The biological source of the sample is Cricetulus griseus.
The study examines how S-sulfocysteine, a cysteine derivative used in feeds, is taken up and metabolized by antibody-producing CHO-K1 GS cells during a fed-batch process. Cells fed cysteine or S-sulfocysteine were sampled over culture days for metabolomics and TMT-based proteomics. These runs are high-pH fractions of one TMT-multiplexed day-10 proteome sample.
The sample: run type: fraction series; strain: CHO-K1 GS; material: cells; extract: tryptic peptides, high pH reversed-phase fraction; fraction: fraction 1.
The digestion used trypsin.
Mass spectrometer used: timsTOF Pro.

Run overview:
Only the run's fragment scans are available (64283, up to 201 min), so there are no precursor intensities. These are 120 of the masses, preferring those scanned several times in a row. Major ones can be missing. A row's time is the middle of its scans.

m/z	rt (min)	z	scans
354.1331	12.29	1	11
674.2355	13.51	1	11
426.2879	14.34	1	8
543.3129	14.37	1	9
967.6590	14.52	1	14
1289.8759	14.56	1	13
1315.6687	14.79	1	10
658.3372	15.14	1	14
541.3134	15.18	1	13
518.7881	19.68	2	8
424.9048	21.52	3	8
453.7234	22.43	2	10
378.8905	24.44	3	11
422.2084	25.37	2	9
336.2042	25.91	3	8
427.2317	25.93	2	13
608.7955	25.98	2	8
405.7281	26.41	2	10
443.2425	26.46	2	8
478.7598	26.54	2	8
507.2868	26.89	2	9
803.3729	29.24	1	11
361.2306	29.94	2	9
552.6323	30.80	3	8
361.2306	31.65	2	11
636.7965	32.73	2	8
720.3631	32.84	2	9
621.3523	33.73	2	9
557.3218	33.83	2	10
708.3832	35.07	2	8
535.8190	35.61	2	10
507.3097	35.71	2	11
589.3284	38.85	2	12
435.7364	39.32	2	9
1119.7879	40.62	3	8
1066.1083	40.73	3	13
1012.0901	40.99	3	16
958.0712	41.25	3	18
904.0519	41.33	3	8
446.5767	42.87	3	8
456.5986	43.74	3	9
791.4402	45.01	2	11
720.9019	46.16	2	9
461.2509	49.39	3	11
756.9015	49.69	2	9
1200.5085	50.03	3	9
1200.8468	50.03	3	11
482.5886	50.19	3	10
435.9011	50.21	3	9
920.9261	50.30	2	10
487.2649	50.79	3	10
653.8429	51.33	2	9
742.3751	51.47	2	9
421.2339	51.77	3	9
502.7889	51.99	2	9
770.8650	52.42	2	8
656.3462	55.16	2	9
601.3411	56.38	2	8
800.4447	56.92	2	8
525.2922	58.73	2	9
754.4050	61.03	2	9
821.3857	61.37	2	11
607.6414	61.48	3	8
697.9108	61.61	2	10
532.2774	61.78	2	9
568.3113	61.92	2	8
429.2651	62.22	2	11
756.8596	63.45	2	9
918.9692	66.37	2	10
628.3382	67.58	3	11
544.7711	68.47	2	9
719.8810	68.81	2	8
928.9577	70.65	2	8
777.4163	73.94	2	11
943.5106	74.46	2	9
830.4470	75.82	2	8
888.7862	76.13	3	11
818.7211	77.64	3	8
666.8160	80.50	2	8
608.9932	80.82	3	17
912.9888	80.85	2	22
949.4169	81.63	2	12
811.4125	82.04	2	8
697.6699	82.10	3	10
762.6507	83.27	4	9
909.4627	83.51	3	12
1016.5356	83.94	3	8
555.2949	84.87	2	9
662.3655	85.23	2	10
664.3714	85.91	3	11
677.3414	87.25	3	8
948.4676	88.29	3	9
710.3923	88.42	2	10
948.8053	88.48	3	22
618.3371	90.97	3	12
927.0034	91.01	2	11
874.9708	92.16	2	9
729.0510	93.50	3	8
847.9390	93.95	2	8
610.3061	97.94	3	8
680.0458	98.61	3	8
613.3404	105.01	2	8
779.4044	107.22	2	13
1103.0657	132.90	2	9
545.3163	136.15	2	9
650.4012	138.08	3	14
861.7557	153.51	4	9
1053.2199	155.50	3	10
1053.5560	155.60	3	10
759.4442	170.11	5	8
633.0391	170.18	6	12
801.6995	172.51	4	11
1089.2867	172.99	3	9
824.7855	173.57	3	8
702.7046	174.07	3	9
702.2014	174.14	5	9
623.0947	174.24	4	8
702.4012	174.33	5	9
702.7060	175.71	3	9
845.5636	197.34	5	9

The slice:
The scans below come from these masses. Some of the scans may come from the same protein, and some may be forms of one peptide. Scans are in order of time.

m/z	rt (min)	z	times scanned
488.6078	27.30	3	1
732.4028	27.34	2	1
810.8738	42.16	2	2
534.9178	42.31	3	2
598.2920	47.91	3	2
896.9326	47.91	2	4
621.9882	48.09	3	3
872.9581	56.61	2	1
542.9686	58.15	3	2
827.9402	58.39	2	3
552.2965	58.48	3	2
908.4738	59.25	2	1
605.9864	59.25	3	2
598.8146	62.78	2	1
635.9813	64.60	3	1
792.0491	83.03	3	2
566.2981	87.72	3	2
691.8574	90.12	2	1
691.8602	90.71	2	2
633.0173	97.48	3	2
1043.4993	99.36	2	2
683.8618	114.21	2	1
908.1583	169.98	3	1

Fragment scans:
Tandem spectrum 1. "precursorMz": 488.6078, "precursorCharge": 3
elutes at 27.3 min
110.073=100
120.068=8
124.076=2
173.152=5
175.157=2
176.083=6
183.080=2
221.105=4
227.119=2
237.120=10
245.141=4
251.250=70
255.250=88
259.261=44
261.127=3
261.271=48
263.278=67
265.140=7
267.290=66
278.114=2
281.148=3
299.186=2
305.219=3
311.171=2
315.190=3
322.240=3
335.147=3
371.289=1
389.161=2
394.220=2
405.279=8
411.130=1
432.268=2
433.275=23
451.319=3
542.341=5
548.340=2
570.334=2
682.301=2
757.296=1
Matched peaks: 110.073 (H immonium); 433.275 (b1); 405.279 (a1); 542.341 (a2); 451.319 (y1); 570.334 (b2); 548.340 (y2-17)
First choice: [TMTpro]-QHEEANK[TMTpro]
Est. probability: 80%
Source protein: PC4 and SFRS1-interacting protein (Psip1, A0A061IJB5), if the peptide is right

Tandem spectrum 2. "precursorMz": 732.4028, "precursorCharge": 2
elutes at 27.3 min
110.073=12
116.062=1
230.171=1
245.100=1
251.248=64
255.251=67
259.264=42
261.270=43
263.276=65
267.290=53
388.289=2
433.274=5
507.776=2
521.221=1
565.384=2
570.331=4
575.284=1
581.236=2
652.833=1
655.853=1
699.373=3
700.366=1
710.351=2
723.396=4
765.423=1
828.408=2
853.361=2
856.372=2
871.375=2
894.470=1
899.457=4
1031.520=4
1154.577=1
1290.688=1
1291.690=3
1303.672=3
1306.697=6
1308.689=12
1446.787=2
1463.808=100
Matched peaks: 1463.808 (parent); 110.073 (H immonium); 433.274 (b1); 899.457 (b5); 723.396 (parent-18^2+); 570.331 (b2); 699.373 (b3); 828.408 (b4); 894.470 (y5)
First choice: [TMTpro]-QHEEANK[TMTpro]
Est. probability: 90%
Source protein: PC4 and SFRS1-interacting protein (Psip1, A0A061IJB5)

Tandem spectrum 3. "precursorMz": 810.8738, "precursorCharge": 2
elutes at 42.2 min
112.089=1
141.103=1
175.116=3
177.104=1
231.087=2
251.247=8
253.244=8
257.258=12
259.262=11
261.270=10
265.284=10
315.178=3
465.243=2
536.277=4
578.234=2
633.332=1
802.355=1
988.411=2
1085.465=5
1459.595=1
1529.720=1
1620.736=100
Matched peaks: 1620.736 (parent); 1085.465 (y10); 536.277 (b2); 175.116 (y1); 465.243 (b1); 988.411 (y9); 578.234 (y5); 633.332 (b3); 802.355 (parent-17^2+)
First choice: [TMTpro]-C[Carbamidomethyl]APPPTDC[Carbamidomethyl]EGGR
Est. probability: 90%
Source protein: Serine protease HTRA1 (Htra1, A0A8C2MY60)

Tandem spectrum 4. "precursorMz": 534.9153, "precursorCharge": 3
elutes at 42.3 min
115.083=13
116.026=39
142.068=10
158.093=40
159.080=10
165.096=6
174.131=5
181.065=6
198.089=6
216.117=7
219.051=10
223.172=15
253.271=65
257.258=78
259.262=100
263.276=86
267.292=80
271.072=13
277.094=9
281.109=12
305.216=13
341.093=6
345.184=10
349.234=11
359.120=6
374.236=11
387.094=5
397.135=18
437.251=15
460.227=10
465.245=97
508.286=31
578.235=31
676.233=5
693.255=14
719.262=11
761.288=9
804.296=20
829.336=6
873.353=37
Matched peaks: 465.245 (b1); 158.093 (y1-17); 873.353 (y8); 578.235 (y5); 508.286 (a2); 437.251 (a1); 693.255 (y6); 305.216 (whole tag); 281.109 (y5-17^2+); 676.233 (y6-17)
First choice: [TMTpro]-C[Carbamidomethyl]APPPT[Dehydrated]DC[Carbamidomethyl]EGGR
Est. probability: 40%
Source protein: Serine protease HTRA1 (Htra1, A0A8C2MY60), if the peptide is right

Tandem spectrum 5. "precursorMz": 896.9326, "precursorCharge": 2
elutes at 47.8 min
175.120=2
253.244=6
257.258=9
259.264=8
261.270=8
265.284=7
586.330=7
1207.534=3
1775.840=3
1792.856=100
Matched peaks: 1792.856 (parent); 586.330 (y5); 1207.534 (b9); 175.120 (y1)
First choice: [TMTpro]-GAC[Carbamidomethyl]GQGQEDPNSLR
Est. probability: 60%
Source protein: Serine protease HTRA1 (Htra1, A0A8C2MY60), if the peptide is right

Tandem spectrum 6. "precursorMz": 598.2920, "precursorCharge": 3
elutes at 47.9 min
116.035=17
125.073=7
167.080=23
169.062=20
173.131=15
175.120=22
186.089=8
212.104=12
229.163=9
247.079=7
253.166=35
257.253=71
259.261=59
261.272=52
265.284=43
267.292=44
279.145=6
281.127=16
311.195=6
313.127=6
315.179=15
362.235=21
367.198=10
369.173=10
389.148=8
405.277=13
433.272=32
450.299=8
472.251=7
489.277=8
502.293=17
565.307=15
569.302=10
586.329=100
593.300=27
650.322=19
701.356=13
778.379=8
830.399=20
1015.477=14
Matched peaks: 586.329 (y5); 433.272 (b2); 593.300 (b3); 175.120 (y1); 362.235 (b1); 830.399 (y7); 650.322 (b4); 565.307 (a3); 1015.477 (y9); 701.356 (y6); 405.277 (a2); 569.302 (y5-17); 489.277 (y4); 778.379 (b5); 472.251 (y4-17)
First choice: [TMTpro]-GAC[Carbamidomethyl]GQGQEDPNSLR
Est. probability: 99%
Source protein: Serine protease HTRA1 (Htra1, A0A8C2MY60)

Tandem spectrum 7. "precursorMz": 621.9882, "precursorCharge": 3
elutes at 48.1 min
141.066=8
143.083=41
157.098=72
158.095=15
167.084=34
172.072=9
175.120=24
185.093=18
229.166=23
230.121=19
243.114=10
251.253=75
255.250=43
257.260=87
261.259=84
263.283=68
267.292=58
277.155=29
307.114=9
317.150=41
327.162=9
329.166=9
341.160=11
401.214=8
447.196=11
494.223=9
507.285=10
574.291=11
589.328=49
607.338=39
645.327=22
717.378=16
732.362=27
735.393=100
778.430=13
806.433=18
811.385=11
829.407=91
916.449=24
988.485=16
Matched peaks: 735.393 (b6); 829.407 (y9); 589.328 (b4-18); 607.338 (b4); 732.362 (y8); 916.449 (y10); 175.120 (y1); 645.327 (y7); 806.433 (b7); 717.378 (b6-18); 158.095 (y1-17); 574.291 (y6)
First choice: [TMTpro]-ASGSAGAAASPSAAAAGER
Est. probability: 99%
Source protein: LOW QUALITY PROTEIN: stromal interaction molecule 2 isoform X3 (Stim2, A0A9J7ETR8)

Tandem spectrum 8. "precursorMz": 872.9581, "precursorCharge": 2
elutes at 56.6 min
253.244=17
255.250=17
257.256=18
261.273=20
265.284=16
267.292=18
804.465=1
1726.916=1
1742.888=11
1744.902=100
Matched peaks: 1744.902 (parent)
First choice: [TMTpro]-SSEPVC[Carbamidomethyl]GSDAK[TMTpro]
Est. probability: 60%
Source protein: Serine protease HTRA1 (Htra1, A0A8C2MY60), if the peptide is right

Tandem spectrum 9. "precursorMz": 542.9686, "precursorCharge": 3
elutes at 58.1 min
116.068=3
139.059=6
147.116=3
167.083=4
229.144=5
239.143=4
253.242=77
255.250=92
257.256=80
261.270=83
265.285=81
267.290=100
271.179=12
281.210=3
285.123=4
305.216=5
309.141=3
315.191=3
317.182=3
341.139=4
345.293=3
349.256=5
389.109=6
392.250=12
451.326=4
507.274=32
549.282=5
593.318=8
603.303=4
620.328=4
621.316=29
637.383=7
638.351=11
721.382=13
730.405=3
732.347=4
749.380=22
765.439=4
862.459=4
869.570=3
Matched peaks: 507.274 (b2); 621.316 (b3); 749.380 (b4); 721.382 (a4); 392.250 (b1); 593.318 (a3); 637.383 (y3); 305.216 (whole tag); 451.326 (y1); 862.459 (b5); 732.347 (b4-17); 765.439 (y4); 603.303 (b3-18)
First choice: [TMTpro]-SDNQLQEGK[TMTpro]
Est. probability: 99%
Source protein: Transgelin (Tagln2, G3H7Z2)

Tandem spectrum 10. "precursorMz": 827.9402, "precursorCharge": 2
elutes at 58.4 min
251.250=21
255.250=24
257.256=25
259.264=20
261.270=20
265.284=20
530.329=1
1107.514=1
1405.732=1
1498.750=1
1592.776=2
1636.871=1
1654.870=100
Matched peaks: 1654.870 (parent); 530.329 (b3)
First choice: [TMTpro]-GPAGDAAAC[Carbamidomethyl]EK[TMTpro]
Est. probability: 60%
Source protein: Amino acid transporter (Slc1a5, A0A3L7H4J3), if the peptide is right

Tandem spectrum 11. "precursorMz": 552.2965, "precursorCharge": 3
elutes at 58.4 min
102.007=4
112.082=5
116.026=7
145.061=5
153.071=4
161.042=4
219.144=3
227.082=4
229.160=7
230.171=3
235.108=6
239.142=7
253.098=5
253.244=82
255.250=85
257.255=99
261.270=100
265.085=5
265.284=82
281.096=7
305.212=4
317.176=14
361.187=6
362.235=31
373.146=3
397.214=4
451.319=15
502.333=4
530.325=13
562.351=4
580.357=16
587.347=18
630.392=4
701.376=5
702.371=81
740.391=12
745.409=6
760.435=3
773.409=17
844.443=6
Matched peaks: 702.371 (b5); 362.235 (b1); 587.347 (b4); 773.409 (b6); 580.357 (y2); 451.319 (y1); 530.325 (b3); 740.391 (y3); 745.409 (a6); 844.443 (b7); 397.214 (y4-18^2+); 562.351 (y2-18); 502.333 (a3); 305.212 (whole tag)
First choice: [TMTpro]-GPAGDAAAC[Carbamidomethyl]EK[TMTpro]
Est. probability: 99%
Source protein: Amino acid transporter (Slc1a5, A0A3L7H4J3)

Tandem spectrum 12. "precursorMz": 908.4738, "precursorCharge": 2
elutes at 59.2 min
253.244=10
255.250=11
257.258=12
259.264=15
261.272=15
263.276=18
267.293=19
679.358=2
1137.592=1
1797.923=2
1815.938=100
Matched peaks: 1815.938 (parent); 679.358 (b4); 1137.592 (y8)
First choice: [TMTpro]-ASSEPVC[Carbamidomethyl]GSDAK[TMTpro]
Est. probability: 60%
Source protein: Serine protease HTRA1 (Htra1, A0A8C2MY60), if the peptide is right

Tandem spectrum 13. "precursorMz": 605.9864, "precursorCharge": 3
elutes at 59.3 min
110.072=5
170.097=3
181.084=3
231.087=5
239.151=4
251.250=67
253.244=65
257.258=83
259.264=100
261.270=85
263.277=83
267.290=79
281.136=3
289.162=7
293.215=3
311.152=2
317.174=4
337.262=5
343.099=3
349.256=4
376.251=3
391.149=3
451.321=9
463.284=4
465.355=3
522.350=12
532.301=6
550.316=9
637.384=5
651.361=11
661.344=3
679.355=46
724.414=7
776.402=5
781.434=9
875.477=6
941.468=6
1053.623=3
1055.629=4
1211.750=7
Matched peaks: 679.355 (b4); 522.350 (y2); 651.361 (a4); 451.321 (y1); 781.434 (y5); 550.316 (b3); 724.414 (y4); 941.468 (y6); 875.477 (b6); 532.301 (b3-18); 637.384 (y3); 776.402 (b5); 463.284 (b2); 661.344 (b4-18); 376.251 (b1)
First choice: [TMTpro]-ASSEPVC[Carbamidomethyl]GSDAK[TMTpro]
Est. probability: 99%
Source protein: Serine protease HTRA1 (Htra1, A0A8C2MY60)

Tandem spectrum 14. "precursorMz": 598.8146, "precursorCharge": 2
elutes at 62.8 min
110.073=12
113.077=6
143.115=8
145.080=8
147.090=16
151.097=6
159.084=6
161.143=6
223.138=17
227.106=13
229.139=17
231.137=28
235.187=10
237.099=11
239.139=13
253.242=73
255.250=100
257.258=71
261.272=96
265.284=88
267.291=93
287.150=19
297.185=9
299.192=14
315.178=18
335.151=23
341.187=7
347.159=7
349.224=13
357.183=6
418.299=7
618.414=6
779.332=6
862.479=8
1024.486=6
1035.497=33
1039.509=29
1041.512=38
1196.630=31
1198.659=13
Matched peaks: 1196.630 (parent); 335.151 (y2); 862.479 (b5); 418.299 (b1); 618.414 (b3); 779.332 (y6)
First choice: [TMTpro]-IISEDC[Carbamidomethyl]R
Est. probability: 90%
Source protein: 5'-nucleotidase (Nt5c3b, G3HLV2)

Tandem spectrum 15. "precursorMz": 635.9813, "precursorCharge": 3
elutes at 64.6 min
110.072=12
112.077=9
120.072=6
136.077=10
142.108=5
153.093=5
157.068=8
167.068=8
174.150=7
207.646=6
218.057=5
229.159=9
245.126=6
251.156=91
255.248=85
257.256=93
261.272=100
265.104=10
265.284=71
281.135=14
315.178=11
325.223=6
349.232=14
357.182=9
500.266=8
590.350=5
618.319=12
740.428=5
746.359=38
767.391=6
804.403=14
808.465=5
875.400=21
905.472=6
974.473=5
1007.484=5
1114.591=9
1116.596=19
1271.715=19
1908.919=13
Matched peaks: 746.359 (y7); 875.400 (y8); 804.403 (b5); 245.126 (y2-17); 590.350 (a3); 974.473 (y9)
First choice: [TMTpro]-SPEADQVEPAC[Carbamidomethyl]GVSR
Est. probability: 90%
Source protein: Protein FAM110B (Fam110b, G3HD62)

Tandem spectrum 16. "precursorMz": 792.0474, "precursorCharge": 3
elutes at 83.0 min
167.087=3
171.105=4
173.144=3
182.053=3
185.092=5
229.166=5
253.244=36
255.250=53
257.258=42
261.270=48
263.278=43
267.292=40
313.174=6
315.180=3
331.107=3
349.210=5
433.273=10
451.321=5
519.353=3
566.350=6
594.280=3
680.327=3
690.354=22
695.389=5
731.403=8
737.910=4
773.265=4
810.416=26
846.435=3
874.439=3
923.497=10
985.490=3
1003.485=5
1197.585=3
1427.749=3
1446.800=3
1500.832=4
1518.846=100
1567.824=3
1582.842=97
Matched peaks: 810.416 (y4); 690.354 (b3); 923.497 (y5); 433.273 (b1); 566.350 (y2); 695.389 (y3); 1003.485 (b6); 451.321 (y1); 874.439 (b5)
First choice: [TMTpro]-QPC[Carbamidomethyl]PSESDM[Oxidation]VIDEDK[TMTpro]
Est. probability: 90%
Source protein: PC4 and SFRS1-interacting protein (Psip1, A0A061IJB5)

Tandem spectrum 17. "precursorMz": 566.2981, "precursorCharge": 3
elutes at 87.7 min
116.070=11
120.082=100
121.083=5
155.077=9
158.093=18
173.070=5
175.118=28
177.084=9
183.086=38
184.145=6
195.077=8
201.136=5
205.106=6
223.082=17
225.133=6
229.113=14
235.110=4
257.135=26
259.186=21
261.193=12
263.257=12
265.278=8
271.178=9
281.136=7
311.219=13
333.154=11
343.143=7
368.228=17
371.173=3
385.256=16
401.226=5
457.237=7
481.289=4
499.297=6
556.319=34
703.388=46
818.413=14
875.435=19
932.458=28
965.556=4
Matched peaks: 175.118 (y1); 158.093 (y1-17)
First choice: [TMTpro]-QYAEQELEQVR
Est. probability: 40%
Source protein: LOW QUALITY PROTEIN: stromal interaction molecule 2 isoform X3 (Stim2, A0A9J7ETR8), if the peptide is right

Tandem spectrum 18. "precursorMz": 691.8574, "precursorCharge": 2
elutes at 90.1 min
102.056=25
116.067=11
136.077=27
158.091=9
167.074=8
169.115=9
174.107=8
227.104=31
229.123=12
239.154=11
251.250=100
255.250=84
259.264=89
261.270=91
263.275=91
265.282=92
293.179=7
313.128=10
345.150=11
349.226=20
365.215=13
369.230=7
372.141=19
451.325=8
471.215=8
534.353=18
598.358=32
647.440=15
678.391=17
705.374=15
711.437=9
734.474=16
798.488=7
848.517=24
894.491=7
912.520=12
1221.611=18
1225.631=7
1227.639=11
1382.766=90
Matched peaks: 598.358 (y2); 102.056 (E immonium); 848.517 (y5-64); 372.141 (b3); 734.474 (y4-64); 647.440 (y3-64); 912.520 (y5); 711.437 (y3); 471.215 (b4); 451.325 (y1); 894.491 (y5-18); 798.488 (y4)
First choice: [Acetyl]-AEEVNSLM[Oxidation]K[TMTpro]
Est. probability: 90%
Source protein: 5'-nucleotidase (Nt5c3b, G3HLV2)

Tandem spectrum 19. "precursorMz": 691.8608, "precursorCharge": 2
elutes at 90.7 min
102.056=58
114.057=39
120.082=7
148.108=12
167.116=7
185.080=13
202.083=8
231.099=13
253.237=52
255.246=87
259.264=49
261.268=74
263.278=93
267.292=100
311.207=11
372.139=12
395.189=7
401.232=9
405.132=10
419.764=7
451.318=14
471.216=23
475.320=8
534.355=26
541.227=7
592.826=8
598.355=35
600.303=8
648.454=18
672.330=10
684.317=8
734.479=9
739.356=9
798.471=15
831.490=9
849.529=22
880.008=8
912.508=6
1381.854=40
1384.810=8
Same precursor as scan 18. The peaks in common include that scan's b3, b4, y1, y2, y4 and y5.
Matched peaks: 102.056 (E immonium); 114.057 (b1); 598.355 (y2); 534.355 (y2-64); 471.216 (b4); 798.471 (y4); 451.318 (y1); 372.139 (b3); 912.508 (y5)
First choice: [Acetyl]-AEEVNSLM[Oxidation]K[TMTpro]
Est. probability: 99%
Source protein: 5'-nucleotidase (Nt5c3b, G3HLV2)

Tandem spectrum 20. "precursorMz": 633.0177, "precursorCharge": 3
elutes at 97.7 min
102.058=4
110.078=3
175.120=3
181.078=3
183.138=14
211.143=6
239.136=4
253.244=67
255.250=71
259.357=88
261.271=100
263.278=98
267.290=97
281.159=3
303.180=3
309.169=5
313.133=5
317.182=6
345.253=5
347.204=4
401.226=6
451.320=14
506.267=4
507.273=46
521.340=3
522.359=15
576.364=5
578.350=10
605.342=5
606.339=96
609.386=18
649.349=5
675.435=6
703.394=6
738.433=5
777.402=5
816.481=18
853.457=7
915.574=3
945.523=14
Matched peaks: 606.339 (b3); 507.273 (b2); 816.481 (b5); 609.386 (y3); 522.359 (y2); 451.320 (y1); 945.523 (b6); 578.350 (a3); 853.457 (y5); 703.394 (b4); 738.433 (y4)
First choice: [TMTpro]-SDVPLEVDESAK[TMTpro]
Est. probability: 99%
Source protein: Gluconokinase (LOC103158792, A0A9J7GXJ3)

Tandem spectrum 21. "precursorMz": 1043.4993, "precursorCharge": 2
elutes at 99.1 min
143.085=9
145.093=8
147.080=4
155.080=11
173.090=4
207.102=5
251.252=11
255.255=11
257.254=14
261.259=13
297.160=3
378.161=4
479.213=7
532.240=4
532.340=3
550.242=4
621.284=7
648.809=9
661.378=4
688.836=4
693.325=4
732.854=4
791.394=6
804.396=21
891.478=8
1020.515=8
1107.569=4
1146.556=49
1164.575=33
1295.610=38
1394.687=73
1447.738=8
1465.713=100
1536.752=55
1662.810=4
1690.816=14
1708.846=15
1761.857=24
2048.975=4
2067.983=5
Matched peaks: 1465.713 (b11); 1394.687 (b10); 1536.752 (b12); 1146.556 (b8-18); 1295.610 (b9); 1164.575 (b8); 1761.857 (b15-18); 1708.846 (b14); 1690.816 (b14-18); 155.080 (int AT-18); 891.478 (b5); 1020.515 (b6); 479.213 (y5); 621.284 (y7); 791.394 (y9); 550.242 (y6); 1107.569 (b7); 661.378 (b3); 173.090 (int AT); 378.161 (y4); 532.240 (y6-18); 532.340 (b2)
First choice: [TMTpro]-QVETEESGMVAAATASSN
Est. probability: 99%
Source protein: PC4 and SFRS1-interacting protein (Psip1, A0A061IJB5)

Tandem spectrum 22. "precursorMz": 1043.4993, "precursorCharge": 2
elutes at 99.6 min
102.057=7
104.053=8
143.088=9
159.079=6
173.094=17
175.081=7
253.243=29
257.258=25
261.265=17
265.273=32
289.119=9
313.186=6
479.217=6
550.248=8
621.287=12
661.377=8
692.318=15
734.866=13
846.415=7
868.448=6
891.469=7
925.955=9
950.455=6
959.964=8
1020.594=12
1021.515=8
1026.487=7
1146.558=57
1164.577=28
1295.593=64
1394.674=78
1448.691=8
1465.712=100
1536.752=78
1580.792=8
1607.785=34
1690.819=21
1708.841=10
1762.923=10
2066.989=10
The same precursor as scan 21 and at about the same time. Shared peaks include that scan's b9, b10, b11, b12, b14, y5, y6 and y7.
Matched peaks: 1465.712 (b11); 1536.752 (b12); 1394.674 (b10); 1295.593 (b9); 1146.558 (b8-18); 1607.785 (b13); 1164.577 (b8); 1690.819 (b14-18); 692.318 (y8); 621.287 (y7); 1708.841 (b14); 289.119 (y3-18); 550.248 (y6); 1448.691 (b11-17); 104.053 (M immonium); 661.377 (b3); 891.469 (b5); 479.217 (y5); 313.186 (int VAAA)
First choice: [TMTpro]-QVETEESGMVAAATASSN
Est. probability: 99%
Source protein: PC4 and SFRS1-interacting protein (Psip1, A0A061IJB5)

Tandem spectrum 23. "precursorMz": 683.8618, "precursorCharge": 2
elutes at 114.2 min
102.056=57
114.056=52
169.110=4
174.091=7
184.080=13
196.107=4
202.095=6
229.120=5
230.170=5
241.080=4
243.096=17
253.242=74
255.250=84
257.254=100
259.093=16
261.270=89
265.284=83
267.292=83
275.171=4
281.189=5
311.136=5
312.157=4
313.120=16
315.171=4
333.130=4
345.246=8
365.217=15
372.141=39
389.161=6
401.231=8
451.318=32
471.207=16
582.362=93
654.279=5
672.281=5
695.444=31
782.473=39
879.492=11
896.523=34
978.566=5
Against scan 18, this peptide measures about 15.99 Da lighter. Shared peaks include scan 18's b3, b4 and y1. Shifted by that mass: scan 18's y2 to 582.362, y3 to 695.444, y5 to 896.523.
Matched peaks: 582.362 (y2); 102.056 (E immonium); 114.056 (b1); 372.141 (b3); 782.473 (y4); 896.523 (y5); 451.318 (y1); 695.444 (y3); 243.096 (b2); 471.207 (b4); 879.492 (y5-17); 978.566 (y6-17); 654.279 (b6-18); 672.281 (b6)
First choice: [Acetyl]-AEEVNSLMK[TMTpro]
Est. probability: 99%
Source protein: 5'-nucleotidase (Nt5c3b, G3HLV2)

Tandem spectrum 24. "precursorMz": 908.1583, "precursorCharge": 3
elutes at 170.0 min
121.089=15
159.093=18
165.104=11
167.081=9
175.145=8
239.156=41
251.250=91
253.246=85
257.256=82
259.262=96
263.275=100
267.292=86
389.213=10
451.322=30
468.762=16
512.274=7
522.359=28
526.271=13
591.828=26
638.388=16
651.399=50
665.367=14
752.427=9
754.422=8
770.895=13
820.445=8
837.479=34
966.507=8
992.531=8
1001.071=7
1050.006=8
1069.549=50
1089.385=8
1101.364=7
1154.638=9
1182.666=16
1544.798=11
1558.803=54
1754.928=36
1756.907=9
Matched peaks: 1558.803 (b11); 651.399 (y3); 1069.549 (b7); 837.479 (y4); 451.322 (y1); 522.359 (y2); 159.093 (W immonium); 638.388 (b3); 752.427 (b4); 820.445 (y4-17)
First choice: [TMTpro]-YGINTTDIFQTVDLWEAK[TMTpro]
Est. probability: 90%
Source protein: Transgelin (Tagln2, G3H7Z2)

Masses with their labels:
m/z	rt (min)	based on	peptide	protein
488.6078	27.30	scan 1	[TMTpro]-QHEEANK[TMTpro] (uncertain)	Psip1, if the peptide is right
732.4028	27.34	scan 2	[TMTpro]-QHEEANK[TMTpro]	Psip1
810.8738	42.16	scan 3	[TMTpro]-C[Carbamidomethyl]APPPTDC[Carbamidomethyl]EGGR	Htra1
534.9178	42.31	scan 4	[TMTpro]-C[Carbamidomethyl]APPPT[Dehydrated]DC[Carbamidomethyl]EGGR (only a guess)	Htra1, if the peptide is right
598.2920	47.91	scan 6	[TMTpro]-GAC[Carbamidomethyl]GQGQEDPNSLR	Htra1
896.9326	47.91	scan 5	[TMTpro]-GAC[Carbamidomethyl]GQGQEDPNSLR (uncertain)	Htra1, if the peptide is right
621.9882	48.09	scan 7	[TMTpro]-ASGSAGAAASPSAAAAGER	Stim2
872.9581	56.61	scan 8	[TMTpro]-SSEPVC[Carbamidomethyl]GSDAK[TMTpro] (uncertain)	Htra1, if the peptide is right
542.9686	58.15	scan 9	[TMTpro]-SDNQLQEGK[TMTpro]	Tagln2
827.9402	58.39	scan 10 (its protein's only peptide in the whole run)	[TMTpro]-GPAGDAAAC[Carbamidomethyl]EK[TMTpro] (uncertain)	Slc1a5, if the peptide is right (rests on one peptide)
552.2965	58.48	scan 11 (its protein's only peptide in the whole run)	[TMTpro]-GPAGDAAAC[Carbamidomethyl]EK[TMTpro]	Slc1a5 (rests on one peptide)
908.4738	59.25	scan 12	[TMTpro]-ASSEPVC[Carbamidomethyl]GSDAK[TMTpro] (uncertain)	Htra1, if the peptide is right
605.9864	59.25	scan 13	[TMTpro]-ASSEPVC[Carbamidomethyl]GSDAK[TMTpro]	Htra1
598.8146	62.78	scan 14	[TMTpro]-IISEDC[Carbamidomethyl]R	Nt5c3b
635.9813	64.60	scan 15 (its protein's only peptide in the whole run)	[TMTpro]-SPEADQVEPAC[Carbamidomethyl]GVSR	Fam110b (rests on one peptide)
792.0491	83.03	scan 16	[TMTpro]-QPC[Carbamidomethyl]PSESDM[Oxidation]VIDEDK[TMTpro]	Psip1
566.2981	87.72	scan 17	[TMTpro]-QYAEQELEQVR (only a guess)	Stim2, if the peptide is right
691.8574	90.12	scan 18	[Acetyl]-AEEVNSLM[Oxidation]K[TMTpro]	Nt5c3b
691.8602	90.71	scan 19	[Acetyl]-AEEVNSLM[Oxidation]K[TMTpro]	Nt5c3b
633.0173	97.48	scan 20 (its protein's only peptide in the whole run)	[TMTpro]-SDVPLEVDESAK[TMTpro]	Gluconokinase (A0A9J7GXJ3) (rests on one peptide)
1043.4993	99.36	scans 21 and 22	[TMTpro]-QVETEESGMVAAATASSN	Psip1
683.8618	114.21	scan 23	[Acetyl]-AEEVNSLMK[TMTpro]	Nt5c3b
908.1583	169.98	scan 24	[TMTpro]-YGINTTDIFQTVDLWEAK[TMTpro]	Tagln2

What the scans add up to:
- Scans 2, 16, 21 and 22: 3 peptides of PC4 and SFRS1-interacting protein (Psip1, A0A061IJB5). These scans cover residues 155-172, 201-215 and 448-454 of its 529 residues. Scan 1 may belong here too.
- Scans 3, 6 and 13: 3 peptides of Serine protease HTRA1 (Htra1, A0A8C2MY60). These scans cover residues 46-57, 113-124 and 153-166 of its 480 residues. Scans 4, 5, 8 and 12 may belong here too.
- Scans 9 and 24: 2 peptides of Transgelin (Tagln2, G3H7Z2). These scans cover residues 103-120 and 163-171 of its 199 residues.
- Scans 14, 18, 19 and 23: 2 peptides of 5'-nucleotidase (Nt5c3b, G3HLV2). These scans cover residues 2-10 and 68-74 of its 300 residues.